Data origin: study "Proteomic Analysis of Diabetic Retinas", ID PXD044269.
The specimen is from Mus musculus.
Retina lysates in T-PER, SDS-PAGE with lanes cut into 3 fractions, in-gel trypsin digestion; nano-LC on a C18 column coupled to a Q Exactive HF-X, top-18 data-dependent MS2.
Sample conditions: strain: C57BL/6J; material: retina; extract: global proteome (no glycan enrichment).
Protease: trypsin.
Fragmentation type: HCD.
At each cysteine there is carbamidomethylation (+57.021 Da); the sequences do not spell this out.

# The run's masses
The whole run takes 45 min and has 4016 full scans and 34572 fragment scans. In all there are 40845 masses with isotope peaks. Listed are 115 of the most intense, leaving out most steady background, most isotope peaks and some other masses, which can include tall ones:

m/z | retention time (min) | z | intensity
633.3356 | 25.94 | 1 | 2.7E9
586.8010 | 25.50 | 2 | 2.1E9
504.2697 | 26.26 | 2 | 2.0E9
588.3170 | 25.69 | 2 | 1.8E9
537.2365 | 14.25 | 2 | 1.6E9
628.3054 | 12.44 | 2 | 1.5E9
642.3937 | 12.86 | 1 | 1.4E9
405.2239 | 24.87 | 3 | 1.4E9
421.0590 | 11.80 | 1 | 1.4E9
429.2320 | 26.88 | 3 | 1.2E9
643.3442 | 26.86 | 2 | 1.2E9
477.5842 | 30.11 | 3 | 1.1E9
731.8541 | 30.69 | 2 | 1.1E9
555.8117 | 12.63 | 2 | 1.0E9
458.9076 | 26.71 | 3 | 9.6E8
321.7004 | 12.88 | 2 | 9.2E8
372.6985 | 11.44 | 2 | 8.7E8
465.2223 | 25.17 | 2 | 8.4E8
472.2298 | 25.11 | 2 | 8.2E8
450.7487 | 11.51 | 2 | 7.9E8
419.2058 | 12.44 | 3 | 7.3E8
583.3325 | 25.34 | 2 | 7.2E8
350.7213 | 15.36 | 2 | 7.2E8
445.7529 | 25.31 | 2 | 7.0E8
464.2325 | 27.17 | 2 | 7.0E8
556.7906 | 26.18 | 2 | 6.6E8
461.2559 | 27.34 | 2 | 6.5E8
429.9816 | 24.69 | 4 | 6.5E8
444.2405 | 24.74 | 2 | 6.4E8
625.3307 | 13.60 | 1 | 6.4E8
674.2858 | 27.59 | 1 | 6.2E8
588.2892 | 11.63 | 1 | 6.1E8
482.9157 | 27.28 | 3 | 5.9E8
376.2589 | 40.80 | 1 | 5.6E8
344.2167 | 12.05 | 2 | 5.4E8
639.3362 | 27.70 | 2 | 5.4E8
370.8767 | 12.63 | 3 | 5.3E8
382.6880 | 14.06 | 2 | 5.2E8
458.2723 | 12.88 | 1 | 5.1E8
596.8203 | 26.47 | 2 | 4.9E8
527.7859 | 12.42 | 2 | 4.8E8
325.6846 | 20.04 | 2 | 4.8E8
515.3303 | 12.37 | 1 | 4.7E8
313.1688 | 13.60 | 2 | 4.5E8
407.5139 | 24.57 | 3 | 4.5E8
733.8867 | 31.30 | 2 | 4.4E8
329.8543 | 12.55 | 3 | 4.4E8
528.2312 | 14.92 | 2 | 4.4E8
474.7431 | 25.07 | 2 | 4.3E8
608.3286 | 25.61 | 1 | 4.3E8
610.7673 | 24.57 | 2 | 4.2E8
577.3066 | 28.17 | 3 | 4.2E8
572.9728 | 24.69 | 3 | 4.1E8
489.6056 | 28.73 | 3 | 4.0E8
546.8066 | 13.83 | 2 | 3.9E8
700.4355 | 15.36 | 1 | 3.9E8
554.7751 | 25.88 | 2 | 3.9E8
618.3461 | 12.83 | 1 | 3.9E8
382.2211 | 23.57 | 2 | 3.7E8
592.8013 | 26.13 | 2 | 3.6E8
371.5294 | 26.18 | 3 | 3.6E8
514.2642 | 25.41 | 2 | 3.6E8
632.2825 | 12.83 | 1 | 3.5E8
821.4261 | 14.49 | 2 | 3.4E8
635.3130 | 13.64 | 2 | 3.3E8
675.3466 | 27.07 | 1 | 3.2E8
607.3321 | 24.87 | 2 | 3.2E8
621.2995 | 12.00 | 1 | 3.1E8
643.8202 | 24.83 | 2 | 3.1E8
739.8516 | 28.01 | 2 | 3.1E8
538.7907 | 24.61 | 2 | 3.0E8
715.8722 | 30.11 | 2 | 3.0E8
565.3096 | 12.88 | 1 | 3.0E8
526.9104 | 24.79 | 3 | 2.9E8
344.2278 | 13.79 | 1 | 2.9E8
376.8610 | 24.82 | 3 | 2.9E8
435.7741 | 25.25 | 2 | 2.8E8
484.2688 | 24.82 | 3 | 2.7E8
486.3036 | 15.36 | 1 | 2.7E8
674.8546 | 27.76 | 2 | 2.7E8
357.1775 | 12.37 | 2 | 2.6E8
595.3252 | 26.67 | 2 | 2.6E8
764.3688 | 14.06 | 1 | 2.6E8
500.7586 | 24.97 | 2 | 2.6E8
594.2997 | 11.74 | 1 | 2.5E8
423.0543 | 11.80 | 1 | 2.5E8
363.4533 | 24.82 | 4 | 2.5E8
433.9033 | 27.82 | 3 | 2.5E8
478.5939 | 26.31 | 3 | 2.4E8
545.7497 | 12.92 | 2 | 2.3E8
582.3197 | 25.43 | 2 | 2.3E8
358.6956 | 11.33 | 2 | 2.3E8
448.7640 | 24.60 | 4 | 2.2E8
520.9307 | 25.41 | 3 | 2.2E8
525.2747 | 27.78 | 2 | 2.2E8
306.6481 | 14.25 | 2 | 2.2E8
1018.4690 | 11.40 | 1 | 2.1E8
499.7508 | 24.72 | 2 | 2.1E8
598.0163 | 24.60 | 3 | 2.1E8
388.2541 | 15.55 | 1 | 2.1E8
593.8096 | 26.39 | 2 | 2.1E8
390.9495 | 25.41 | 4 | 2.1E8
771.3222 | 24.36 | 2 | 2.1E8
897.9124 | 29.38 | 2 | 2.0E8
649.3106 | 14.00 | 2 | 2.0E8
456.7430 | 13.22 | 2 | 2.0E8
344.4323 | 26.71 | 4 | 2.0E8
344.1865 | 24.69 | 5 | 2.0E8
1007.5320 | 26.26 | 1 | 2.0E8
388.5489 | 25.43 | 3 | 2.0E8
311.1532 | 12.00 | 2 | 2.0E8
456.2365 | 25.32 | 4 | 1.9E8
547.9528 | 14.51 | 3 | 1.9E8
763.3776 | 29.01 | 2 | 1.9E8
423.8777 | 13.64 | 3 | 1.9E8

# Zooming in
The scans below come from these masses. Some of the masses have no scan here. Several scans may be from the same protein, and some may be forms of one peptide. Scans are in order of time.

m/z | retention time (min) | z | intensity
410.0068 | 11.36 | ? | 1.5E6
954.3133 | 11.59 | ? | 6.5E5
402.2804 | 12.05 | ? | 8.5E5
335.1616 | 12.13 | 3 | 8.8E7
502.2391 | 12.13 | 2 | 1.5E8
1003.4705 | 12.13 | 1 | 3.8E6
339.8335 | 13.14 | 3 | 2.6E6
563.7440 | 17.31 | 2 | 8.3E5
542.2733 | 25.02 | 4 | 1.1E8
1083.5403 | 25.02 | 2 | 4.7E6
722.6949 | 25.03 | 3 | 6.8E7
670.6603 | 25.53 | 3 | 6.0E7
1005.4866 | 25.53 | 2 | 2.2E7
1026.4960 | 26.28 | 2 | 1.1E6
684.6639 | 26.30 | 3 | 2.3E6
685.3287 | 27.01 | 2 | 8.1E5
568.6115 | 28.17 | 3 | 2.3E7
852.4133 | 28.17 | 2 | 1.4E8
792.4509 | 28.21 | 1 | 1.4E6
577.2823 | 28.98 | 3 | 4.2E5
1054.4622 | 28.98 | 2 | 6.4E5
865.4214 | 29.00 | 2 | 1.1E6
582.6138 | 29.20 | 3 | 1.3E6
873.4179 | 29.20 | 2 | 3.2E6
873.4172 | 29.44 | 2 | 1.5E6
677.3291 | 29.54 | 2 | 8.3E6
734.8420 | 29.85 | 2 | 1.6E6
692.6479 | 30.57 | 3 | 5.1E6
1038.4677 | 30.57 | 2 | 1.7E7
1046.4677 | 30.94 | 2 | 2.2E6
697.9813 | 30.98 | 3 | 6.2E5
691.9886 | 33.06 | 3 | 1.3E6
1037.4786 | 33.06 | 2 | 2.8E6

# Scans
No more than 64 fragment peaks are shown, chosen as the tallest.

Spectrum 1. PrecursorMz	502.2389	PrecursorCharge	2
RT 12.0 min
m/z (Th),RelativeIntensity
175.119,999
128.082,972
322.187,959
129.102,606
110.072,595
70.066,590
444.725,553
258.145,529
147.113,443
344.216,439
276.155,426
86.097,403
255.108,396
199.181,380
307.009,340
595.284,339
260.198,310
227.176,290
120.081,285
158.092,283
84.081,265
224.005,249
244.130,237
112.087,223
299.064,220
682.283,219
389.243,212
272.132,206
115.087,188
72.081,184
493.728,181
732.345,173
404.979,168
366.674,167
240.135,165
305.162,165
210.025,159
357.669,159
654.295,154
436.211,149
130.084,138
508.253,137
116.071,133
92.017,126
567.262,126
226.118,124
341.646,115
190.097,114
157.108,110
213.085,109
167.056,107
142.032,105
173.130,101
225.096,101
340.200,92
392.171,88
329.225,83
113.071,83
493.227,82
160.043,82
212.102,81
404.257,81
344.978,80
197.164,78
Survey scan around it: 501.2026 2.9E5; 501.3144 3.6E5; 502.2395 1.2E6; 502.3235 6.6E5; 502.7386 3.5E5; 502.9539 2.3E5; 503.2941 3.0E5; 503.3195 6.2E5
Marked peaks: 175.119 is y(1) +R, 322.187 is y(2) +F, 508.253 is y(4) +GE, 595.284 is y(5) +S, 732.345 is y(6) +H, 366.674 is y(6)++, 444.725 is y(7)++ +R, 272.132 is b(2) +DR, 682.283 is b(6), 341.646 is b(6)++, 157.108 is y(1)-H2O, 158.092 is y(1)-NH3, 305.162 is y(2)-NH3, 357.669 is y(6)-H2O++, 436.211 is y(7)-NH3++, 255.108 is b(2)-NH3, 392.171 is b(3)-NH3, 654.295 is a(6), 493.227 is parent-H2O++, 493.728 is parent-NH3++, 110.072 is immonium H, 112.087 is immonium R-NH3, 120.081 is immonium F
Putative peptide: DRHSGEFR
Reliability: near certain
Next best: -
Source protein: Beta-crystallin A2 (Cryba2, Q9JJV1)

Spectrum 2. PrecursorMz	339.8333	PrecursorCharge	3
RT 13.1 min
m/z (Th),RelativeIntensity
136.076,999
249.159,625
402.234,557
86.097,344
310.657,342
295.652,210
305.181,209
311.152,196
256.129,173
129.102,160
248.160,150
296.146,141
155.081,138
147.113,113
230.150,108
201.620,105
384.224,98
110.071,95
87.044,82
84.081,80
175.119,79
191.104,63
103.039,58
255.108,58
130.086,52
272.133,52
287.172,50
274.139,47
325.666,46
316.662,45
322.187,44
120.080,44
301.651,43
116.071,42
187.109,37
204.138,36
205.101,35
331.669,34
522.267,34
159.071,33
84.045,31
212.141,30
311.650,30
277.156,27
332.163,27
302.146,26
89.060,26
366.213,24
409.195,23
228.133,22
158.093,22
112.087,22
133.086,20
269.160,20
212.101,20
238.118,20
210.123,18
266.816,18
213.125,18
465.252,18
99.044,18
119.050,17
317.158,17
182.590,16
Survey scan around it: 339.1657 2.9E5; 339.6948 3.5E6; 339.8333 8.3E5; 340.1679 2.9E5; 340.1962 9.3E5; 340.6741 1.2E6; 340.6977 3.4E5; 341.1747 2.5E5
Marked peaks: 175.119 is y(1) +R, 322.187 is y(2) +F, 522.267 is y(4) +GE[+14.0157], 272.133 is b(2) +DR, 409.195 is b(3) +H, 205.101 is b(3)++, 158.093 is y(1)-NH3, 296.146 is y(5)-H2O++, 255.108 is b(2)-NH3, 110.071 is immonium H, 112.087 is immonium R-NH3, 120.080 is immonium F
Putative peptide: DRHSGE[+14.0157]FR
Reliability: toss-up
Next best: -
Source protein: Beta-crystallin A2 (Cryba2, Q9JJV1), if the peptide is right

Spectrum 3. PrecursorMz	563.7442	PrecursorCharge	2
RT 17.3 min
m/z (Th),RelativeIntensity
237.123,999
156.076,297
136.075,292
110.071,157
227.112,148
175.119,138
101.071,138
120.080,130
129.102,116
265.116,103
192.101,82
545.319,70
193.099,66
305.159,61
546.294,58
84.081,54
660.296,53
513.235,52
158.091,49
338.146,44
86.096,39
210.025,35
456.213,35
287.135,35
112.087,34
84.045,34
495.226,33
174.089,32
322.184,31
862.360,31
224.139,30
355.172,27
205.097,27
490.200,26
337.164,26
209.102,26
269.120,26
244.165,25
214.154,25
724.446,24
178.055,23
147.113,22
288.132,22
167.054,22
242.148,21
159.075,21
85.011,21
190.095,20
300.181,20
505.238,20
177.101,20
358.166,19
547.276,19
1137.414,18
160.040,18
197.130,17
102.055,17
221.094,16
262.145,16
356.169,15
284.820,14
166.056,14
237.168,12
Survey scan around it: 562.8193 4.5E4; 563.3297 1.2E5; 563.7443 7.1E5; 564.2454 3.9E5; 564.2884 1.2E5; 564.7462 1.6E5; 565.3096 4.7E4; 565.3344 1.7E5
Marked peaks: 156.076 is y(1) +H, 227.112 is y(2) +A, 355.172 is y(3) +Q, 456.213 is y(4) +T, 513.235 is y(5) +G, 660.296 is y(6) +F, 862.360 is y(8) +SD, 265.116 is b(2) +TY, 209.102 is y(2)-H2O, 338.146 is y(3)-NH3, 495.226 is y(5)-H2O, 237.123 is a(2), 159.075 is int GT, 177.101 is int FG-CO, 205.097 is int FG, 358.166 is int GTQA, 84.045 is immonium Q-NH3, 101.071 is immonium Q, 110.071 is immonium H, 120.080 is immonium F, 136.075 is immonium Y
Putative peptide: TYSDFGTQAH
Reliability: near certain
Next best: -
Source protein: Beta-crystallin A2 (Cryba2, Q9JJV1)

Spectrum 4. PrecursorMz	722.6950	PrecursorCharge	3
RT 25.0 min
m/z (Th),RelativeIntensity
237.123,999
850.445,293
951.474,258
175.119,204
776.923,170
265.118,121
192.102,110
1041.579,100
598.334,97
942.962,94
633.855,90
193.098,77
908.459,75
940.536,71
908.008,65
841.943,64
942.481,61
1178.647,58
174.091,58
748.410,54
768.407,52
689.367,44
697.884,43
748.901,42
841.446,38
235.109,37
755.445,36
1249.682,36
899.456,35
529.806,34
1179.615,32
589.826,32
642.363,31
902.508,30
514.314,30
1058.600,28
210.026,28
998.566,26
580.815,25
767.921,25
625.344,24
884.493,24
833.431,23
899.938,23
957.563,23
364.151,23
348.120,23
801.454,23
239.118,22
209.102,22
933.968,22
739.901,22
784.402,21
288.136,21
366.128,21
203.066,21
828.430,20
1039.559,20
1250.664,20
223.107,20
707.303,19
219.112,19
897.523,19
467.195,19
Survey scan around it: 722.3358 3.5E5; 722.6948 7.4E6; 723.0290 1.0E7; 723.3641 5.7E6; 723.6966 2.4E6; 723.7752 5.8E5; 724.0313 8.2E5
Marked peaks: 175.119 is y(1) +R, 957.563 is y(8), 1058.600 is y(9) +T, 529.806 is y(9)++, 598.334 is y(10)++ +H, 633.855 is y(11)++ +A, 697.884 is y(12)++ +Q, 748.410 is y(13)++ +T, 776.923 is y(14)++ +G, 850.445 is y(15)++ +F, 951.474 is y(17)++ +SD, 265.118 is b(2) +TY, 514.314 is y(4)-NH3, 642.363 is y(5)-NH3, 755.445 is y(6)-NH3, 940.536 is y(8)-NH3, 1041.579 is y(9)-NH3, 1178.647 is y(10)-NH3, 589.826 is y(10)-NH3++, 1249.682 is y(11)-NH3, 625.344 is y(11)-NH3++, 689.367 is y(12)-NH3++, 739.901 is y(13)-NH3++, 767.921 is y(14)-H2O++, 768.407 is y(14)-NH3++, 841.446 is y(15)-H2O++, 841.943 is y(15)-NH3++, 899.456 is y(16)-NH3++, 942.481 is y(17)-H2O++, 942.962 is y(17)-NH3++, 237.123 is a(2), 203.066 is int SD, 209.102 is int AH, 348.120 is int YSD-H2O, 366.128 is int YSD
Putative peptide: TYSDFGTQAHTGQLQSIRR
Reliability: near certain
Next best: -
Source protein: Beta-crystallin A2 (Cryba2, Q9JJV1)

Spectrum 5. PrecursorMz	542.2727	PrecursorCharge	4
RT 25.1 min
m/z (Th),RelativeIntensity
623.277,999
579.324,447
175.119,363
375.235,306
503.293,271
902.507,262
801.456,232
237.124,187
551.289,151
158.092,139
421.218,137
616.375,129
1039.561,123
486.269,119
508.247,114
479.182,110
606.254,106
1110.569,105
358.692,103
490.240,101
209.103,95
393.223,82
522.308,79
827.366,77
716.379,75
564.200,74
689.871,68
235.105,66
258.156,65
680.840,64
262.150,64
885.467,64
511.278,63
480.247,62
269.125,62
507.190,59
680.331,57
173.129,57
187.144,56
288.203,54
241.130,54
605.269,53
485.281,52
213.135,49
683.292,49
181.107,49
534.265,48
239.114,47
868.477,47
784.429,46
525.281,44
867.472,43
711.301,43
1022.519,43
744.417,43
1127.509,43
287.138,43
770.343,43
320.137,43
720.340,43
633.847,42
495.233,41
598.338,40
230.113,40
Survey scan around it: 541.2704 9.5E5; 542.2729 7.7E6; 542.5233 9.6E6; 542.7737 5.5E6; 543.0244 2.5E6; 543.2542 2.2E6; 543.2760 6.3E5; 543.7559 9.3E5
Marked peaks: 175.119 is y(1) +R, 288.203 is y(2) +I, 375.235 is y(3) +S, 503.293 is y(4) +Q, 616.375 is y(5) +L, 801.456 is y(7) +GQ, 902.507 is y(8) +T, 1039.561 is y(9) +H, 258.156 is b(2) +RT, 421.218 is b(3) +Y, 508.247 is b(4) +S, 623.277 is b(5) +D, 770.343 is b(6) +F, 827.366 is b(7) +G, 1127.509 is b(10) +TQA, 158.092 is y(1)-NH3, 485.281 is y(4)-H2O, 486.269 is y(4)-NH3, 784.429 is y(7)-NH3, 511.278 is y(9)-H2O++, 241.130 is b(2)-NH3, 490.240 is b(4)-H2O, 605.269 is b(5)-H2O, 606.254 is b(5)-NH3, 393.223 is a(3), 181.107 is int AH-CO, 209.103 is int AH, 230.113 is int TQ, 239.114 is int HT
Putative peptide: RTYSDFGTQAHTGQLQSIR
Reliability: near certain
Next best: -
Source protein: Beta-crystallin A2 (Cryba2, Q9JJV1)

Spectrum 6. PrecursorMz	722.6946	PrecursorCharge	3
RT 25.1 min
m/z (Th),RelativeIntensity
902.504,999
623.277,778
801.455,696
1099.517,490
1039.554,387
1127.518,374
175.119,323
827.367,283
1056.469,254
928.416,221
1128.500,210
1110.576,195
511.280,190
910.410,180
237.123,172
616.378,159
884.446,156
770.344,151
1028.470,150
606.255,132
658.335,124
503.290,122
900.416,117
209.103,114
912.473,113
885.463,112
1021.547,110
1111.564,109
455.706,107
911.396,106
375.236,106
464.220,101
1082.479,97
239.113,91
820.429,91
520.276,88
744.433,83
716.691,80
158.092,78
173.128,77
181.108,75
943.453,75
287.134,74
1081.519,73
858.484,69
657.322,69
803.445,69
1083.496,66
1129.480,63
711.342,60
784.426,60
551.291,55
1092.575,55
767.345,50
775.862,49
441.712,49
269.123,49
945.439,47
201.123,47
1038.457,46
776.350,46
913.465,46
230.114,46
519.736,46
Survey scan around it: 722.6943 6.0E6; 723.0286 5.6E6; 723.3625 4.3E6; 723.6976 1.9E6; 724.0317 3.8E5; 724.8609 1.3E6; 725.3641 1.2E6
Same neutral mass as scan 5, in a different charge state and at about the same time. Recurring here: that scan's b(10), y(1), y(3), y(4), y(5), y(7), y(8) and y(9).
Marked peaks: 175.119 is y(1) +R, 375.236 is y(3) +SI, 503.290 is y(4) +Q, 616.378 is y(5) +L, 744.433 is y(6) +Q, 801.455 is y(7) +G, 902.504 is y(8) +T, 1039.554 is y(9) +H, 623.277 is b(5), 770.344 is b(6) +F, 827.367 is b(7) +G, 928.416 is b(8) +T, 1056.469 is b(9) +Q, 1127.518 is b(10) +A, 775.862 is b(14)++, 158.092 is y(1)-NH3, 784.426 is y(7)-NH3, 885.463 is y(8)-NH3, 1021.547 is y(9)-H2O, 511.280 is y(9)-H2O++, 1092.575 is y(10)-H2O, 606.255 is b(5)-NH3, 910.410 is b(8)-H2O, 911.396 is b(8)-NH3, 455.706 is b(8)-H2O++, 1038.457 is b(9)-H2O, 519.736 is b(9)-H2O++, 767.345 is b(14)-NH3++, 900.416 is a(8), 1028.470 is a(9), 1099.517 is a(10), 716.691 is parent-H2O+++, 173.128 is int SI-CO, 181.108 is int AH-CO, 201.123 is int SI, 209.103 is int AH, 230.114 is int TQ, 239.113 is int HT, 269.123 is int GTQ-H2O, 287.134 is int GTQ
Putative peptide: RTYSDFGTQAHTGQLQSIR
Reliability: near certain
Next best: -
Source protein: Beta-crystallin A2 (Cryba2, Q9JJV1)

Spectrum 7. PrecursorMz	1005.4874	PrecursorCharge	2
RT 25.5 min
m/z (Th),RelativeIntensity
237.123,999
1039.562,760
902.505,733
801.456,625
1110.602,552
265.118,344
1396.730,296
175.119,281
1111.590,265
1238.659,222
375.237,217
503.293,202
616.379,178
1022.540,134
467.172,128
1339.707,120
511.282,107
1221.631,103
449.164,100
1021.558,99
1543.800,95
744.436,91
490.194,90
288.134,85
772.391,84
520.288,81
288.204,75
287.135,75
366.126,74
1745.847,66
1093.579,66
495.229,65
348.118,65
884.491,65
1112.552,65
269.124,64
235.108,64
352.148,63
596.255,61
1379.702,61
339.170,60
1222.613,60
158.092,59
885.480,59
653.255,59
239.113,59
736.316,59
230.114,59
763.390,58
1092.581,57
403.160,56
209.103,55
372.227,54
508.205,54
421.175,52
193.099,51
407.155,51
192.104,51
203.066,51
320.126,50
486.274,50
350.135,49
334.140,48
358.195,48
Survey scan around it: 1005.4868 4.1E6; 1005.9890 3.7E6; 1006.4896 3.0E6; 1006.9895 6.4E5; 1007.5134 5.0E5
Relative to scan 5, the neutral mass is about 156.10 Da lighter. Recurring here: that scan's y(1), y(2), y(3), y(4), y(5), y(7), y(8) and y(9). Moved by the same mass: scan 5's b(3) to 265.118 (b(2) here), b(4) to 352.148 (b(3) here), b(5) to 467.172 (b(4) here).
Marked peaks: 175.119 is y(1) +R, 288.204 is y(2) +I, 375.237 is y(3) +S, 503.293 is y(4) +Q, 616.379 is y(5) +L, 744.436 is y(6) +Q, 801.456 is y(7) +G, 902.505 is y(8) +T, 1039.562 is y(9) +H, 520.288 is y(9)++, 1110.602 is y(10) +A, 1238.659 is y(11) +Q, 1339.707 is y(12) +T, 1396.730 is y(13) +G, 1543.800 is y(14) +F, 1745.847 is y(16) +SD, 265.118 is b(2) +TY, 352.148 is b(3) +S, 467.172 is b(4) +D, 158.092 is y(1)-NH3, 884.491 is y(8)-H2O, 885.480 is y(8)-NH3, 1021.558 is y(9)-H2O, 1022.540 is y(9)-NH3, 511.282 is y(9)-H2O++, 1092.581 is y(10)-H2O, 1093.579 is y(10)-NH3, 1221.631 is y(11)-NH3, 1379.702 is y(13)-NH3, 763.390 is y(14)-H2O++, 334.140 is b(3)-H2O, 449.164 is b(4)-H2O, 653.255 is b(6)-H2O, 596.255 is b(11)-H2O++, 237.123 is a(2), 203.066 is int SD, 209.103 is int AH, 230.114 is int TQ, 239.113 is int HT, 269.124 is int GTQ-H2O, 287.135 is int GTQ, 320.126 is int DFG, 350.135 is int SDF, 407.155 is int SDFG
Putative peptide: TYSDFGTQAHTGQLQSIR
Reliability: near certain
Next best: -
Source protein: Beta-crystallin A2 (Cryba2, Q9JJV1)

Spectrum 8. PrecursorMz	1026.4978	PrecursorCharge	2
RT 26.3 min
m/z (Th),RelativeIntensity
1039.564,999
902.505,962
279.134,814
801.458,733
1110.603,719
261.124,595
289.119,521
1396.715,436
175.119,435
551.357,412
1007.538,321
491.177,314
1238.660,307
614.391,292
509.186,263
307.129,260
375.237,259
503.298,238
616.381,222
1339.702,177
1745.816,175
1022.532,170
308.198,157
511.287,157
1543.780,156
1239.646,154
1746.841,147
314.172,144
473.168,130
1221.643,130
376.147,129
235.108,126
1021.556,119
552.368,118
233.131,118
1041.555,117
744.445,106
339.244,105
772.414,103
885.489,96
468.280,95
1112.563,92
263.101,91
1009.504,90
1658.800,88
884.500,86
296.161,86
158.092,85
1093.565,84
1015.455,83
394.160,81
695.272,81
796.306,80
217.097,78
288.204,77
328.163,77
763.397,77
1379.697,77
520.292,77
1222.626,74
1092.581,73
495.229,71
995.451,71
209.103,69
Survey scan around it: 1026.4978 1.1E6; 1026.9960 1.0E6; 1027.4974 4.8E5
Against scan 7, this peptide measures about 42.02 Da heavier. Recurring here: scan 7's y(8), y(9), y(9)++, y(10), y(11), y(12), y(13) and y(14). Moved by the same mass: that scan's b(3) to 394.160, b(4) to 509.186.
Marked peaks: 175.119 is y(1) +R, 288.204 is y(2) +I, 375.237 is y(3) +S, 503.298 is y(4) +Q, 616.381 is y(5) +L, 744.445 is y(6) +Q, 801.458 is y(7) +G, 902.505 is y(8) +T, 1039.564 is y(9) +H, 520.292 is y(9)++, 1110.603 is y(10) +A, 1238.660 is y(11) +Q, 1339.702 is y(12) +T, 1396.715 is y(13) +G, 1543.780 is y(14) +F, 772.414 is y(14)++, 1658.800 is y(15) +D, 307.129 is b(2) +[+42.0106]-TY, 394.160 is b(3) +S, 509.186 is b(4) +D, 158.092 is y(1)-NH3, 884.500 is y(8)-H2O, 885.489 is y(8)-NH3, 1021.556 is y(9)-H2O, 1022.532 is y(9)-NH3, 511.287 is y(9)-H2O++, 1092.581 is y(10)-H2O, 1093.565 is y(10)-NH3, 1221.643 is y(11)-NH3, 1379.697 is y(13)-NH3, 763.397 is y(14)-H2O++, 289.119 is b(2)-H2O, 376.147 is b(3)-H2O, 491.177 is b(4)-H2O, 695.272 is b(6)-H2O, 796.306 is b(7)-H2O, 279.134 is a(2), 209.103 is int AH, 235.108 is int DF-CO, 263.101 is int DF
Putative peptide: [+42.0106]-TYSDFGTQAHTGQLQSIR
Reliability: very likely
Next best: -
Source protein: Beta-crystallin A2 (Cryba2, Q9JJV1)

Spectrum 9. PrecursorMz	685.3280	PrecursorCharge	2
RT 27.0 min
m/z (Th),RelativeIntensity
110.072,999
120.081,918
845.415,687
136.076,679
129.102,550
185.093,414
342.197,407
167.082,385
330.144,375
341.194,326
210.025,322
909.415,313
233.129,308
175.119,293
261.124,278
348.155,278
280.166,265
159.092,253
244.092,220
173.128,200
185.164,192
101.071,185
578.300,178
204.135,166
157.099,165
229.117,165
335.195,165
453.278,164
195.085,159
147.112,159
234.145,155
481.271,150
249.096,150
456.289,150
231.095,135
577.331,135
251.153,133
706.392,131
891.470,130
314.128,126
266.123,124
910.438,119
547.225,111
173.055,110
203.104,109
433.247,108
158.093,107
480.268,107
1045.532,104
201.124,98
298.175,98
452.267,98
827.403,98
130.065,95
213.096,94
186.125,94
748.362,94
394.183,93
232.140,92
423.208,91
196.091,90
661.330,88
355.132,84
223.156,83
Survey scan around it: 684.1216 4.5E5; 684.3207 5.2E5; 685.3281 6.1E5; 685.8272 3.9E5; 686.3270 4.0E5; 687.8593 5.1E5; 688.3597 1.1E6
Marked peaks: 147.112 is y(1) +K, 234.145 is y(2) +S, 335.195 is y(3) +T, 578.300 is y(5) +GW, 909.415 is y(8) +PSM[+15.9949], 261.124 is b(2) +YP, 348.155 is b(3) +S, 129.102 is y(1)-H2O, 661.330 is y(6)-CH4SO, 748.362 is y(7)-CH4SO, 845.415 is y(8)-CH4SO, 1045.532 is y(10)-CH4SO, 330.144 is b(3)-H2O, 233.129 is a(2), 280.166 is int PSL-H2O, 298.175 is int PSL, 136.076 is immonium Y, 159.092 is immonium W
Putative peptide: YPSLPSM[+15.9949]GWTSK
Reliability: near certain
Next best: -
Source protein: Beta-crystallin A2 (Cryba2, Q9JJV1)

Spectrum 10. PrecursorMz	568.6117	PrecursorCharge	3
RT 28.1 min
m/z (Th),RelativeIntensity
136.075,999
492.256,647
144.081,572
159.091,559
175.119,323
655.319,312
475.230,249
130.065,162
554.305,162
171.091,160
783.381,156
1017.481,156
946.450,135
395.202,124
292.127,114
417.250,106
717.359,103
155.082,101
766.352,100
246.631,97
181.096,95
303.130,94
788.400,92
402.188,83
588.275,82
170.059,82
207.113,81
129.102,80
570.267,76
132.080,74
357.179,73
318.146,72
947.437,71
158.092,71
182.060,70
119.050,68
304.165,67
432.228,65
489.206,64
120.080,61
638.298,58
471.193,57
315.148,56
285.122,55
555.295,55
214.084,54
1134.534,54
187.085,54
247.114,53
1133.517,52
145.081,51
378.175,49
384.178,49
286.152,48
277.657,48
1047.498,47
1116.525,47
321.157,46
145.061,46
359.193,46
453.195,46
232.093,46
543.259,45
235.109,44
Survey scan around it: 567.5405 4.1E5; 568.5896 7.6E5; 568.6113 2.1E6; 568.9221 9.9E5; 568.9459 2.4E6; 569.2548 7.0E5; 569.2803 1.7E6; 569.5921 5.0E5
Marked peaks: 175.119 is y(1) +R, 395.202 is y(3) +GY, 492.256 is y(4) +P, 246.631 is y(4)++, 655.319 is y(5) +Y, 783.381 is y(6) +Q, 946.450 is y(7) +Y, 1017.481 is y(8) +A, 1116.525 is y(9) +V, 588.275 is b(6), 158.092 is y(1)-NH3, 321.157 is y(2)-NH3, 378.175 is y(3)-NH3, 475.230 is y(4)-NH3, 638.298 is y(5)-NH3, 766.352 is y(6)-NH3, 570.267 is b(6)-H2O, 145.061 is int SG, 155.082 is int PG, 207.113 is int AY-CO, 214.084 is int SSG-H2O, 232.093 is int SSG, 235.109 is int AY, 286.152 is int WV, 292.127 is int YQ, 303.130 is int SSGA, 318.146 is int YPG, 136.075 is immonium Y, 159.091 is immonium W
Putative peptide: VSSGAWVAYQYPGYR
Reliability: near certain
Next best: -
Source protein: Beta-crystallin A2 (Cryba2, Q9JJV1)

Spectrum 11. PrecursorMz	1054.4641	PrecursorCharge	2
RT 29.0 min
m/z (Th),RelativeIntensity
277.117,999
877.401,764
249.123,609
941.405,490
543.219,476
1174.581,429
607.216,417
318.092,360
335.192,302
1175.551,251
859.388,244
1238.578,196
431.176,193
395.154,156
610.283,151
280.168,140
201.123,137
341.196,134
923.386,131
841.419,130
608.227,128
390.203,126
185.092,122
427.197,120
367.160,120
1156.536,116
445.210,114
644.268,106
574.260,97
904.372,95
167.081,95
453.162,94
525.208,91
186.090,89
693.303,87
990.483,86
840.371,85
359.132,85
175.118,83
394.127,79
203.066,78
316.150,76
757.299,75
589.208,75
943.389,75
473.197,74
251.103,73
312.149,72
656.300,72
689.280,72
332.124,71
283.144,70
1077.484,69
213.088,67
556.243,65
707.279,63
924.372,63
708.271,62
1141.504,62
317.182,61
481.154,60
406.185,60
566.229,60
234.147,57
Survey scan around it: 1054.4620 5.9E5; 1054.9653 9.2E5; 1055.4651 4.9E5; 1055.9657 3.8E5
Marked peaks: 234.147 is y(2) +SK, 335.192 is y(3) +T, 610.283 is y(5) +GW[+31.9898], 941.405 is y(8) +PSM[+15.9949], 1141.504 is y(10) +SL, 1238.578 is y(11) +P, 277.117 is b(2) +FE, 390.203 is b(3) +L, 707.279 is b(6) +SDD, 317.182 is y(3)-H2O, 877.401 is y(8)-CH4SO, 923.386 is y(8)-H2O, 924.372 is y(8)-NH3, 990.483 is y(9)-CH4SO, 1174.581 is y(11)-CH4SO, 574.260 is b(5)-H2O, 689.280 is b(6)-H2O, 249.123 is a(2), 316.150 is int LSD, 318.092 is int SDD, 394.127 is int DDY, 431.176 is int LSDD, 445.210 is int LPSM[+15.9949], 481.154 is int SDDY, 607.216 is int PSM[+15.9949]GW[+31.9898], 708.271 is int PSM[+15.9949]GW[+31.9898]T
Putative peptide: FELSDDYPSLPSM[+15.9949]GW[+31.9898]TSK
Reliability: very likely
Next best: -
Source protein: Beta-crystallin A2 (Cryba2, Q9JJV1)

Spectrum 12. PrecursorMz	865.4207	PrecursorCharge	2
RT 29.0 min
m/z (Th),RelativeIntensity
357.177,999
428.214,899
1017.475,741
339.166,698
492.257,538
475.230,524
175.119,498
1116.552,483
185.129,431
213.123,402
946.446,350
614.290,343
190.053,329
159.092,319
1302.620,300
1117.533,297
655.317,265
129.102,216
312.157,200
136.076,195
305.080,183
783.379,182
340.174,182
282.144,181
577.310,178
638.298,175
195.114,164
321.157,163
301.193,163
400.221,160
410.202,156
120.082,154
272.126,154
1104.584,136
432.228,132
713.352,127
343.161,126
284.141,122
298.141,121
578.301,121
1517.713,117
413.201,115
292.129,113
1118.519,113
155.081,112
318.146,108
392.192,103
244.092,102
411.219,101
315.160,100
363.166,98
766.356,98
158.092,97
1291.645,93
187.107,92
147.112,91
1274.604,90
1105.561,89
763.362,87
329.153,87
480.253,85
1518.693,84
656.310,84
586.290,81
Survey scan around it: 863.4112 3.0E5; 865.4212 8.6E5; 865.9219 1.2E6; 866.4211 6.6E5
Relative to scan 10, this peptide measures about 26.01 Da heavier. Recurring here: scan 10's y(1), y(4), y(5), y(6), y(7) and y(8). Shifted by that mass: that scan's b(6) to 614.290.
Marked peaks: 175.119 is y(1) +R, 492.257 is y(4) +PGY, 655.317 is y(5) +Y, 783.379 is y(6) +Q, 946.446 is y(7) +Y, 1017.475 is y(8) +A, 1116.552 is y(9) +V, 1302.620 is y(10) +W, 1517.713 is y(13) +SGA, 213.123 is b(2) +[+26.0157]-VS, 357.177 is b(4) +SG, 428.214 is b(5) +A, 614.290 is b(6) +W, 713.352 is b(7) +V, 158.092 is y(1)-NH3, 321.157 is y(2)-NH3, 475.230 is y(4)-NH3, 638.298 is y(5)-NH3, 766.356 is y(6)-NH3, 195.114 is b(2)-H2O, 282.144 is b(3)-H2O, 339.166 is b(4)-H2O, 410.202 is b(5)-H2O, 185.129 is a(2), 400.221 is a(5), 155.081 is int PG, 292.129 is int YQ, 318.146 is int YPG, 363.166 is int AYQ, 136.076 is immonium Y, 159.092 is immonium W
Putative peptide: [+26.0157]-VSSGAWVAYQYPGYR
Reliability: very likely
Next best: -
Source protein: Beta-crystallin A2 (Cryba2, Q9JJV1)

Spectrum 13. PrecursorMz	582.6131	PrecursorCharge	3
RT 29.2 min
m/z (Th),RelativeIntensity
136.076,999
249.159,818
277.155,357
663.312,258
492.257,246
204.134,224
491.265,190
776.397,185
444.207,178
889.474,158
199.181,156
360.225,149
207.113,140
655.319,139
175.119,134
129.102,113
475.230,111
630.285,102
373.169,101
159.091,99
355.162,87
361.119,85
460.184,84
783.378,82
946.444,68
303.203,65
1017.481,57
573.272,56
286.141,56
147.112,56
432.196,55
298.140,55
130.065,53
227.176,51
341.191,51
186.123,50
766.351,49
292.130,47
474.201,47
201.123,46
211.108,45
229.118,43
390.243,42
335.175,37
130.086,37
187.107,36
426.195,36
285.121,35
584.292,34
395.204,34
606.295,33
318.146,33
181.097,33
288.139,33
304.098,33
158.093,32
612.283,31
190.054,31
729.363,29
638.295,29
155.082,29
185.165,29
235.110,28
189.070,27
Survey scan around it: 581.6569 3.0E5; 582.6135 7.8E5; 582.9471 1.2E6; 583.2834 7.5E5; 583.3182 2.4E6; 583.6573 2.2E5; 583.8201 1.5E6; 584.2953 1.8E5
Compared with scan 10, the neutral mass is about 42.00 Da heavier. Shared peaks include scan 10's y(1), y(3), y(4), y(5), y(6), y(7) and y(8). Shifted by that mass: scan 10's b(6) to 630.285.
Marked peaks: 175.119 is y(1) +R, 395.204 is y(3) +GY, 492.257 is y(4) +P, 655.319 is y(5) +Y, 783.378 is y(6) +Q, 946.444 is y(7) +Y, 1017.481 is y(8) +A, 229.118 is b(2) +[+42.0106]-VS, 373.169 is b(4) +SG, 444.207 is b(5) +A, 630.285 is b(6) +W, 729.363 is b(7) +V, 158.093 is y(1)-NH3, 475.230 is y(4)-NH3, 638.295 is y(5)-NH3, 766.351 is y(6)-NH3, 211.108 is b(2)-H2O, 298.140 is b(3)-H2O, 355.162 is b(4)-H2O, 426.195 is b(5)-H2O, 612.283 is b(6)-H2O, 201.123 is a(2), 155.082 is int PG, 207.113 is int AY-CO, 235.110 is int AY, 292.130 is int YQ, 318.146 is int YPG, 136.076 is immonium Y, 159.091 is immonium W
Putative peptide: [+42.0106]-VSSGAWVAYQYPGYR
Reliability: very likely
Next best: -
Source protein: Beta-crystallin A2 (Cryba2, Q9JJV1)

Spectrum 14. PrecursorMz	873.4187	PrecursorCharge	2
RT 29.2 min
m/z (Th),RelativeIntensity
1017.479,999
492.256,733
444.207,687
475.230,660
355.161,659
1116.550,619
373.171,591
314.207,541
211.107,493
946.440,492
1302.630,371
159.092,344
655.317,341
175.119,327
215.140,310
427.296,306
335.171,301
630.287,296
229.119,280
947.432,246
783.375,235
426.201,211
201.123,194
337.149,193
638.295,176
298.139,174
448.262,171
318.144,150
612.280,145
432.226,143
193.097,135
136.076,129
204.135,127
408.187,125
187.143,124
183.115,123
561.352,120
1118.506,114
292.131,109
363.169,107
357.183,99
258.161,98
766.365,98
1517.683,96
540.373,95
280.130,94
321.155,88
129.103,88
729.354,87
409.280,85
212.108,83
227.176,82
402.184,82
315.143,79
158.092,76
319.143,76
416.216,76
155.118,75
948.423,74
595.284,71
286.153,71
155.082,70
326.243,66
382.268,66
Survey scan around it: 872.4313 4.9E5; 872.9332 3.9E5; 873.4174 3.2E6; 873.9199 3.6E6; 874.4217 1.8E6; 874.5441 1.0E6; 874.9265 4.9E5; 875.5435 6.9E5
Same neutral mass as scan 13, at another charge and at about the same time. Recurring here: scan 13's b(6), b(7), y(1), y(4), y(5), y(6), y(7) and y(8).
Marked peaks: 175.119 is y(1) +R, 492.256 is y(4) +PGY, 655.317 is y(5) +Y, 783.375 is y(6) +Q, 946.440 is y(7) +Y, 1017.479 is y(8) +A, 1116.550 is y(9) +V, 1302.630 is y(10) +W, 229.119 is b(2) +[+42.0106]-VS, 373.171 is b(4) +SG, 444.207 is b(5) +A, 630.287 is b(6) +W, 729.354 is b(7) +V, 158.092 is y(1)-NH3, 321.155 is y(2)-NH3, 475.230 is y(4)-NH3, 638.295 is y(5)-NH3, 211.107 is b(2)-H2O, 298.139 is b(3)-H2O, 355.161 is b(4)-H2O, 426.201 is b(5)-H2O, 612.280 is b(6)-H2O, 201.123 is a(2), 416.216 is a(5), 155.082 is int PG, 258.161 is int WV-CO, 286.153 is int WV, 292.131 is int YQ, 315.143 is int GAW, 318.144 is int YPG, 363.169 is int AYQ, 136.076 is immonium Y, 159.092 is immonium W
Putative peptide: [+42.0106]-VSSGAWVAYQYPGYR
Reliability: very likely
Next best: -
Source protein: Beta-crystallin A2 (Cryba2, Q9JJV1)

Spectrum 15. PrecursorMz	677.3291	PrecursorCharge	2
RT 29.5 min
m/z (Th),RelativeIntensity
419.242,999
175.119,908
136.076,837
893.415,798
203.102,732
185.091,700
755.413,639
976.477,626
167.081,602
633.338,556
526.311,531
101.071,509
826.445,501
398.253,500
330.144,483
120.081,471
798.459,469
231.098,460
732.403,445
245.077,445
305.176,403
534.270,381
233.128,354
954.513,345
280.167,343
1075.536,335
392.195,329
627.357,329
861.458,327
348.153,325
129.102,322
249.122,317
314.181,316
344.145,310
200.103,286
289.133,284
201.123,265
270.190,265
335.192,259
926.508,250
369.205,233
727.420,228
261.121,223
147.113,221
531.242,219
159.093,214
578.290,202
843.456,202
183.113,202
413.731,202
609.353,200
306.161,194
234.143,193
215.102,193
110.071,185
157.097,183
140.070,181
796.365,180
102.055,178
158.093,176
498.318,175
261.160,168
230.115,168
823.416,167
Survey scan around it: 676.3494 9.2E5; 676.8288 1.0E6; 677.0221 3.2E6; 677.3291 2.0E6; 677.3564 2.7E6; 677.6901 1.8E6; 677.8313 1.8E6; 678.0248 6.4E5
Against scan 9, the neutral mass is about 16.00 Da lighter. Recurring here: scan 9's b(2), b(3), y(1), y(2), y(3) and y(5). Moved by the same mass: scan 9's y(8) to 893.415.
Marked peaks: 147.113 is y(1) +K, 234.143 is y(2) +S, 335.192 is y(3) +T, 578.290 is y(5) +GW, 796.365 is y(7) +SM, 893.415 is y(8) +P, 261.121 is b(2) +YP, 348.153 is b(3) +S, 129.102 is y(1)-H2O, 1075.536 is y(10)-H2O, 330.144 is b(3)-H2O, 233.128 is a(2), 136.076 is immonium Y, 159.093 is immonium W
Putative peptide: YPSLPSMGWTSK
Reliability: near certain
Next best: -
Source protein: Beta-crystallin A2 (Cryba2, Q9JJV1)

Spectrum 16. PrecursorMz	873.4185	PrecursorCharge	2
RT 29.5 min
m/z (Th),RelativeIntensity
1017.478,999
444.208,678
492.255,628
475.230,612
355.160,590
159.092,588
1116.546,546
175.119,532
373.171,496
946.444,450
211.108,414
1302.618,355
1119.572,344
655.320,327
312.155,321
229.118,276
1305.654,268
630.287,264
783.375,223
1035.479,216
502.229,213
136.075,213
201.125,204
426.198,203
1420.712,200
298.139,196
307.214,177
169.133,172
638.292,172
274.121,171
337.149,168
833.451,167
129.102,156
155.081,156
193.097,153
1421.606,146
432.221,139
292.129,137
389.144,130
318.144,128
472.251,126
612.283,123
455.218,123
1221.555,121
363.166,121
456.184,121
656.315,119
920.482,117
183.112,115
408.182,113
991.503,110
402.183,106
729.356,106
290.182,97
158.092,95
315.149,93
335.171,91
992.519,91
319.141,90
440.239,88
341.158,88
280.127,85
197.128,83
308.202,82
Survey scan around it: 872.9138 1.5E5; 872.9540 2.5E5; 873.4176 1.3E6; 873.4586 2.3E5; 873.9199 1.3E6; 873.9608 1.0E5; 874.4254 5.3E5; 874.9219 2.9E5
The same precursor as scan 14 and at about the same time. The peaks in common include scan 14's y(1), y(4), y(5), y(6), y(7), y(8), y(9) and y(10).
Marked peaks: 175.119 is y(1) +R, 492.255 is y(4) +PGY, 655.320 is y(5) +Y, 783.375 is y(6) +Q, 946.444 is y(7) +Y, 1017.478 is y(8) +A, 1116.546 is y(9) +V, 1302.618 is y(10) +W, 229.118 is b(2) +[+42.0106]-VS, 373.171 is b(4) +SG, 444.208 is b(5) +A, 630.287 is b(6) +W, 729.356 is b(7) +V, 158.092 is y(1)-NH3, 475.230 is y(4)-NH3, 638.292 is y(5)-NH3, 211.108 is b(2)-H2O, 298.139 is b(3)-H2O, 355.160 is b(4)-H2O, 426.198 is b(5)-H2O, 612.283 is b(6)-H2O, 201.125 is a(2), 155.081 is int PG, 292.129 is int YQ, 318.144 is int YPG, 363.166 is int AYQ, 136.075 is immonium Y, 159.092 is immonium W
Putative peptide: [+42.0106]-VSSGAWVAYQYPGYR
Reliability: very likely
Next best: -
Source protein: Beta-crystallin A2 (Cryba2, Q9JJV1)

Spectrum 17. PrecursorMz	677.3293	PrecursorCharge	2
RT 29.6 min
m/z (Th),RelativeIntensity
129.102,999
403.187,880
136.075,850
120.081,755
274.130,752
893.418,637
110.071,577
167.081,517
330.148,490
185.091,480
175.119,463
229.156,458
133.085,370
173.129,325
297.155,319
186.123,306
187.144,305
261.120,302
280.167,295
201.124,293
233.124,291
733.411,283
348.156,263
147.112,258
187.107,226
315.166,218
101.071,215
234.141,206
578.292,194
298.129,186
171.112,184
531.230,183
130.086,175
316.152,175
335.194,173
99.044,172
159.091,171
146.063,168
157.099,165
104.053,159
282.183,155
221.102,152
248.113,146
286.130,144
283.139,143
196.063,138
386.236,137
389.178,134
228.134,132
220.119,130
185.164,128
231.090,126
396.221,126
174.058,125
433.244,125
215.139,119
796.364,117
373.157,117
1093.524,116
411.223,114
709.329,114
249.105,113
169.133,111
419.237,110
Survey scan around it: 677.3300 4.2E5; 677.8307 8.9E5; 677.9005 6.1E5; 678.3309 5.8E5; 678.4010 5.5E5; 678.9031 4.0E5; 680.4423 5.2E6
Same precursor as scan 15 and at about the same time. The peaks in common include that scan's b(2), b(3), y(1), y(2), y(3), y(5), y(7) and y(8).
Marked peaks: 147.112 is y(1) +K, 234.141 is y(2) +S, 335.194 is y(3) +T, 578.292 is y(5) +GW, 709.329 is y(6) +M, 796.364 is y(7) +S, 893.418 is y(8) +P, 1093.524 is y(10) +SL, 261.120 is b(2) +YP, 348.156 is b(3) +S, 129.102 is y(1)-H2O, 130.086 is y(1)-NH3, 330.148 is b(3)-H2O, 233.124 is a(2), 104.053 is immonium M, 136.075 is immonium Y, 159.091 is immonium W
Putative peptide: YPSLPSMGWTSK
Reliability: near certain
Next best: -
Source protein: Beta-crystallin A2 (Cryba2, Q9JJV1)

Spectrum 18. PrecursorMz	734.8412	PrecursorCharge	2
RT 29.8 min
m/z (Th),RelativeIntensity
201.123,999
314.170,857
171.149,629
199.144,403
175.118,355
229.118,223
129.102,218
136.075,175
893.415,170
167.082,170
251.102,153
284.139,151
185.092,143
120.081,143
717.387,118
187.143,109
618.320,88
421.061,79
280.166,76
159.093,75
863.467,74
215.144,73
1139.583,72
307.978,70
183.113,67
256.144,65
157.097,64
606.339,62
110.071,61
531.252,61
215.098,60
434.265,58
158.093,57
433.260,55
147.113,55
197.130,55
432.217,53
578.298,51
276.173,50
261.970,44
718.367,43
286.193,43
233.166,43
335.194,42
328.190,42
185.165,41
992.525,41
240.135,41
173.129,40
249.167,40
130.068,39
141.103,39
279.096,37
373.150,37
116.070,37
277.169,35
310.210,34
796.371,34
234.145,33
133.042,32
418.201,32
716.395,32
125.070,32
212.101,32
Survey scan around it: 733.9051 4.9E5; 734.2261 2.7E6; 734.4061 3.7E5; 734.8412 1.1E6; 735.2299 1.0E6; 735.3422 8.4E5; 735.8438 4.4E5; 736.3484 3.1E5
Against scan 17, the neutral mass is about 115.02 Da heavier. The peaks in common include scan 17's y(1), y(2), y(3), y(5), y(7) and y(8).
Marked peaks: 147.113 is y(1) +K, 234.145 is y(2) +S, 335.194 is y(3) +T, 578.298 is y(5) +GW, 796.371 is y(7) +SM, 893.415 is y(8) +P, 279.096 is b(2) +DY, 129.102 is y(1)-H2O, 251.102 is a(2), 136.075 is immonium Y, 159.093 is immonium W
Putative peptide: DYPSLPSMGWTSK
Reliability: likely
Next best: -
Source protein: Beta-crystallin A2 (Cryba2, Q9JJV1), if the peptide is right

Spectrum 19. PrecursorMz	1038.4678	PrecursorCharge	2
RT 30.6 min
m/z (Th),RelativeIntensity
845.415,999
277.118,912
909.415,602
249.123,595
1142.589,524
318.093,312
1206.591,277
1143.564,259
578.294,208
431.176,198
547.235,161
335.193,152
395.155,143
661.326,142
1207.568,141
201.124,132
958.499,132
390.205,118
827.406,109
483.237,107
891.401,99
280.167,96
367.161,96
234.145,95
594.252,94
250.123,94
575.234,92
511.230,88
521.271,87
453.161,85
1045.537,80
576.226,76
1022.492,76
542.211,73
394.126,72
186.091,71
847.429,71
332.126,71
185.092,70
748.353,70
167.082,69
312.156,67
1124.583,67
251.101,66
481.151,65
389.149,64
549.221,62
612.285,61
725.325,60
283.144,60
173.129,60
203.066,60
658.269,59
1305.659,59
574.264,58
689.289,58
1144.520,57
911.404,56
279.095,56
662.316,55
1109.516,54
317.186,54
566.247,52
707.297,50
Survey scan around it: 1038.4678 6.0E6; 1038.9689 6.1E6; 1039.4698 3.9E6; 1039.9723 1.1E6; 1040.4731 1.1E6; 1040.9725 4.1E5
Compared with scan 11, this peptide measures about 31.99 Da lighter. The peaks in common include scan 11's b(2), b(3), y(2) and y(3). Shifted by that mass: that scan's y(5) to 578.294, y(8) to 909.415, y(10) to 1109.516, y(11) to 1206.591.
Marked peaks: 234.145 is y(2) +SK, 335.193 is y(3) +T, 521.271 is y(4) +W, 578.294 is y(5) +G, 725.325 is y(6) +M[+15.9949], 909.415 is y(8) +PS, 1022.492 is y(9) +L, 1109.516 is y(10) +S, 1206.591 is y(11) +P, 277.118 is b(2) +FE, 390.205 is b(3) +L, 707.297 is b(6) +SDD, 317.186 is y(3)-H2O, 845.415 is y(8)-CH4SO, 891.401 is y(8)-H2O, 958.499 is y(9)-CH4SO, 1045.537 is y(10)-CH4SO, 1142.589 is y(11)-CH4SO, 689.289 is b(6)-H2O, 249.123 is a(2), 318.093 is int SDD, 332.126 is int PSM[+15.9949], 389.149 is int PSM[+15.9949]G, 394.126 is int DDY, 431.176 is int LSDD, 575.234 is int PSM[+15.9949]GW
Putative peptide: FELSDDYPSLPSM[+15.9949]GWTSK
Reliability: near certain
Next best: -
Source protein: Beta-crystallin A2 (Cryba2, Q9JJV1)

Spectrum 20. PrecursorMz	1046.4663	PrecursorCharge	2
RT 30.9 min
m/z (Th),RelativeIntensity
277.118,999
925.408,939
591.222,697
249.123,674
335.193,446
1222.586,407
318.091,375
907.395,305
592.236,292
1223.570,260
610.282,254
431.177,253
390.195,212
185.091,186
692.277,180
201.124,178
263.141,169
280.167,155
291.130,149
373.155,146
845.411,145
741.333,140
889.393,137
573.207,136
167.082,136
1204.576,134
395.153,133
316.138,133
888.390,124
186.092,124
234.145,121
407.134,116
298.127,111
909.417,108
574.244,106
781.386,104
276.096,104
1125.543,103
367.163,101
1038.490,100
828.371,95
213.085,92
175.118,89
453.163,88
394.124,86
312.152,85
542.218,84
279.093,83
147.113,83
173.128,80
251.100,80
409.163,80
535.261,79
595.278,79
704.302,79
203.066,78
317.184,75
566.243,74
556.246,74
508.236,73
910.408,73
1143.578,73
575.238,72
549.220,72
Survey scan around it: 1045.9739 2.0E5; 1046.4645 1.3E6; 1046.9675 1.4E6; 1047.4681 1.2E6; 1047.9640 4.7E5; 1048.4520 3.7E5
Compared with scan 11, this peptide measures about 16.00 Da lighter. The peaks in common include scan 11's b(2), y(2), y(3) and y(5). Shifted by that mass: that scan's y(8) to 925.408, y(11) to 1222.586.
Marked peaks: 147.113 is y(1) +K, 234.145 is y(2) +S, 335.193 is y(3) +T, 610.282 is y(5) +GW[+31.9898], 741.333 is y(6) +M, 925.408 is y(8) +PS, 1038.490 is y(9) +L, 1222.586 is y(11) +PS, 277.118 is b(2) +FE, 317.184 is y(3)-H2O, 907.395 is y(8)-H2O, 1204.576 is y(11)-H2O, 574.244 is b(5)-H2O, 249.123 is a(2), 167.082 is int PS-H2O, 173.128 is int LS-CO, 185.091 is int PS, 201.124 is int LS, 203.066 is int SD, 276.096 is int GW[+31.9898], 318.091 is int SDD, 373.155 is int PSMG, 394.124 is int DDY, 431.177 is int LSDD, 591.222 is int PSMGW[+31.9898]
Putative peptide: FELSDDYPSLPSMGW[+31.9898]TSK
Reliability: very likely
Next best: -
Source protein: Beta-crystallin A2 (Cryba2, Q9JJV1)

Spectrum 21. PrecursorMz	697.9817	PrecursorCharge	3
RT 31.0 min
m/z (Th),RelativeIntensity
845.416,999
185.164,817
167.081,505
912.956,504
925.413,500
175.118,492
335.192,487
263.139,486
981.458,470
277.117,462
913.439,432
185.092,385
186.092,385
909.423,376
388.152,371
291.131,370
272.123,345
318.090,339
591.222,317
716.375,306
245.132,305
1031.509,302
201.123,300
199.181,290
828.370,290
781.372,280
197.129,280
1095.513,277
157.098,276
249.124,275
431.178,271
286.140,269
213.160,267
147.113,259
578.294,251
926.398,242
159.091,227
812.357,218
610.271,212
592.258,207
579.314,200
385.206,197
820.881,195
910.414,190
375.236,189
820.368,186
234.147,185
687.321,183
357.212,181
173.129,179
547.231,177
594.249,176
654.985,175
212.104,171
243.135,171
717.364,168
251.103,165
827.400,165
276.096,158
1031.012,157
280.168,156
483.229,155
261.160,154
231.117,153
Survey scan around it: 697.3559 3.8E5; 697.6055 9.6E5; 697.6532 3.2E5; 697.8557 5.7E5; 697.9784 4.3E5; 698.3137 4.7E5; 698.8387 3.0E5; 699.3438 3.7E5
Marked peaks: 147.113 is y(1) +K, 234.147 is y(2) +S, 335.192 is y(3) +T, 578.294 is y(5) +GW, 828.370 is y(7) +SM[+31.9898], 925.413 is y(8) +P, 277.117 is b(2) +FE, 592.258 is b(5) +LSD, 249.124 is a(2), 159.091 is immonium W
Putative peptide: FELSDDYPSLPSM[+31.9898]GWTSK
Reliability: long shot
Next best: -
Source protein: Beta-crystallin A2 (Cryba2, Q9JJV1), if the peptide is right

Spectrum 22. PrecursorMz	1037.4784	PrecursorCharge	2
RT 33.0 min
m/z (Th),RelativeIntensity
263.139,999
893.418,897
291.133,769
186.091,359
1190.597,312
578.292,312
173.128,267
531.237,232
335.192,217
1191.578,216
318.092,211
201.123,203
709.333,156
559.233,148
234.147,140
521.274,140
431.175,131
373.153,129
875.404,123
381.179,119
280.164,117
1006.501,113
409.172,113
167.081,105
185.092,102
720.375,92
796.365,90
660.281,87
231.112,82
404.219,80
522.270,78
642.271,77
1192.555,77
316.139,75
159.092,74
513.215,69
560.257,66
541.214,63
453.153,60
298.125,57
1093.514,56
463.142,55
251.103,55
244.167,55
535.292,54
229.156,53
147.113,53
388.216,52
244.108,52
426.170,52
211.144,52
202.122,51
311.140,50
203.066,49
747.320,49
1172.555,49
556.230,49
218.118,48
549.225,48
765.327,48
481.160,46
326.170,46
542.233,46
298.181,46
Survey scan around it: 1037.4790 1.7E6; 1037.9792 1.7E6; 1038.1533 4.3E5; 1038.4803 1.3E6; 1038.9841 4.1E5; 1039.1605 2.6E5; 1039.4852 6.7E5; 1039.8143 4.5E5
Against scan 19, the neutral mass is about 1.98 Da lighter. Shared peaks include scan 19's y(2), y(3), y(4) and y(5).
Marked peaks: 147.113 is y(1) +K, 234.147 is y(2) +S, 335.192 is y(3) +T, 521.274 is y(4) +W, 578.292 is y(5) +G, 709.333 is y(6) +M, 796.365 is y(7) +S, 893.418 is y(8) +P, 1006.501 is y(9) +L, 1190.597 is y(11) +PS, 291.133 is b(2) +FE[+14.0157], 404.219 is b(3) +L, 875.404 is y(8)-H2O, 263.139 is a(2), 167.081 is int PS-H2O, 173.128 is int LS-CO, 185.092 is int PS, 201.123 is int LS, 203.066 is int SD, 211.144 is int LP, 244.108 is int GW, 318.092 is int SDD, 373.153 is int PSMG, 431.175 is int LSDD, 481.160 is int SDDY, 559.233 is int PSMGW, 660.281 is int PSMGWT, 159.092 is immonium W
Putative peptide: FE[+14.0157]LSDDYPSLPSMGWTSK
Reliability: very likely
Next best: -
Source protein: Beta-crystallin A2 (Cryba2, Q9JJV1)

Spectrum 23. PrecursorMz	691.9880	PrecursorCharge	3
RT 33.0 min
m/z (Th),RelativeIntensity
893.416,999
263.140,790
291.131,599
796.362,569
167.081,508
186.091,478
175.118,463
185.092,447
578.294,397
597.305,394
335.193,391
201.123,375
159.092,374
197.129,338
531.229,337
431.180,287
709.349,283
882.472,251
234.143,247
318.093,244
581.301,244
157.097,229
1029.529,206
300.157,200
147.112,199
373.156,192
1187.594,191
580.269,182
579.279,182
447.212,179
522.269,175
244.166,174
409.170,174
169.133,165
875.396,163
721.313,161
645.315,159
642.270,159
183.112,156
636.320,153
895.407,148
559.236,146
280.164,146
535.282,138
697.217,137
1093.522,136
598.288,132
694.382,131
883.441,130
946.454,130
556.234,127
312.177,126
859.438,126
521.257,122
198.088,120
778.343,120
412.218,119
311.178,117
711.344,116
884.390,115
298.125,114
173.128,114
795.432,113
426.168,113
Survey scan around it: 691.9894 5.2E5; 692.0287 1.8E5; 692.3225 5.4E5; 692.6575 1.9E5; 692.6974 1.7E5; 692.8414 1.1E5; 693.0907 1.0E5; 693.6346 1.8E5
Same neutral mass as scan 22, at another charge and at about the same time. Shared peaks include scan 22's b(2), y(1), y(2), y(3), y(5), y(7) and y(8).
Marked peaks: 147.112 is y(1) +K, 234.143 is y(2) +S, 335.193 is y(3) +T, 578.294 is y(5) +GW, 796.362 is y(7) +SM, 893.416 is y(8) +P, 447.212 is y(8)++, 1093.522 is y(10) +SL, 291.131 is b(2) +FE[+14.0157], 721.313 is b(6), 159.092 is y(3)-H2O++, 778.343 is y(7)-H2O, 875.396 is y(8)-H2O, 263.140 is a(2), 318.093 is int SDD, 373.156 is int PSMG
Putative peptide: FE[+14.0157]LSDDYPSLPSMGWTSK
Reliability: very likely
Next best: -
Source protein: Beta-crystallin A2 (Cryba2, Q9JJV1)

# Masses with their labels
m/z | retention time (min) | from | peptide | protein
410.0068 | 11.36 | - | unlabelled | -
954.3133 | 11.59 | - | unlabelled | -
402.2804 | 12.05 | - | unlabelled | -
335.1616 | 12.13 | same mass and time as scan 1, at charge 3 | DRHSGEFR | Cryba2
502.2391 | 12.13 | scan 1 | DRHSGEFR | Cryba2
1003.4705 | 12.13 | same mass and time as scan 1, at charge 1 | DRHSGEFR | Cryba2
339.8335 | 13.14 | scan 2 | DRHSGE[+14.0157]FR (only a guess) | Cryba2, if the peptide is right
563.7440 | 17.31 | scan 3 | TYSDFGTQAH | Cryba2
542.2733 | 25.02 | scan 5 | RTYSDFGTQAHTGQLQSIR | Cryba2
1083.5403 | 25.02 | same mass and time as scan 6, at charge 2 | RTYSDFGTQAHTGQLQSIR | Cryba2
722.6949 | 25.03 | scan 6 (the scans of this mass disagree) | RTYSDFGTQAHTGQLQSIR | Cryba2
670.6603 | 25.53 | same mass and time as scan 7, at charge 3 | TYSDFGTQAHTGQLQSIR | Cryba2
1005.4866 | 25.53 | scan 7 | TYSDFGTQAHTGQLQSIR | Cryba2
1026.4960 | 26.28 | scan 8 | [+42.0106]-TYSDFGTQAHTGQLQSIR | Cryba2
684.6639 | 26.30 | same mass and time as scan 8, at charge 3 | [+42.0106]-TYSDFGTQAHTGQLQSIR | Cryba2
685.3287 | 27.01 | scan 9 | YPSLPSM[+15.9949]GWTSK | Cryba2
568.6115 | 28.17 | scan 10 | VSSGAWVAYQYPGYR | Cryba2
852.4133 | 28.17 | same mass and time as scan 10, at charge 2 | VSSGAWVAYQYPGYR | Cryba2
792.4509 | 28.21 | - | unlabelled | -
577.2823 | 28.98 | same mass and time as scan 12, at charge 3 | [+26.0157]-VSSGAWVAYQYPGYR | Cryba2
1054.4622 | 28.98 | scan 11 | FELSDDYPSLPSM[+15.9949]GW[+31.9898]TSK | Cryba2
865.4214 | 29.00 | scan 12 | [+26.0157]-VSSGAWVAYQYPGYR | Cryba2
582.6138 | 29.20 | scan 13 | [+42.0106]-VSSGAWVAYQYPGYR | Cryba2
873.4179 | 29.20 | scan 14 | [+42.0106]-VSSGAWVAYQYPGYR | Cryba2
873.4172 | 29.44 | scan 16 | [+42.0106]-VSSGAWVAYQYPGYR | Cryba2
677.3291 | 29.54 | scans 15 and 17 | YPSLPSMGWTSK | Cryba2
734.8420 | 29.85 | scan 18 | DYPSLPSMGWTSK (uncertain) | Cryba2, if the peptide is right
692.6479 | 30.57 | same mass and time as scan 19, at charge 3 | FELSDDYPSLPSM[+15.9949]GWTSK | Cryba2
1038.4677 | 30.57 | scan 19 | FELSDDYPSLPSM[+15.9949]GWTSK | Cryba2
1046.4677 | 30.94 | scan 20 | FELSDDYPSLPSMGW[+31.9898]TSK | Cryba2
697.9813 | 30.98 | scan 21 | FELSDDYPSLPSM[+31.9898]GWTSK (only a guess) | Cryba2, if the peptide is right
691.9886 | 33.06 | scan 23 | FE[+14.0157]LSDDYPSLPSMGWTSK | Cryba2
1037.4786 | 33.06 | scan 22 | FE[+14.0157]LSDDYPSLPSMGWTSK | Cryba2

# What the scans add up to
- Scans 1, 3, 4, 5, 6, 7, 8, 9, 10, 11, 12, 13, 14, 15, 16, 17, 19, 20, 22 and 23: 8 peptides of Beta-crystallin A2 (Cryba2, Q9JJV1). These scans cover residues 121-138, 145-159 and 168-194 of its 197 residues. Scans 2, 18 and 21 may belong here too.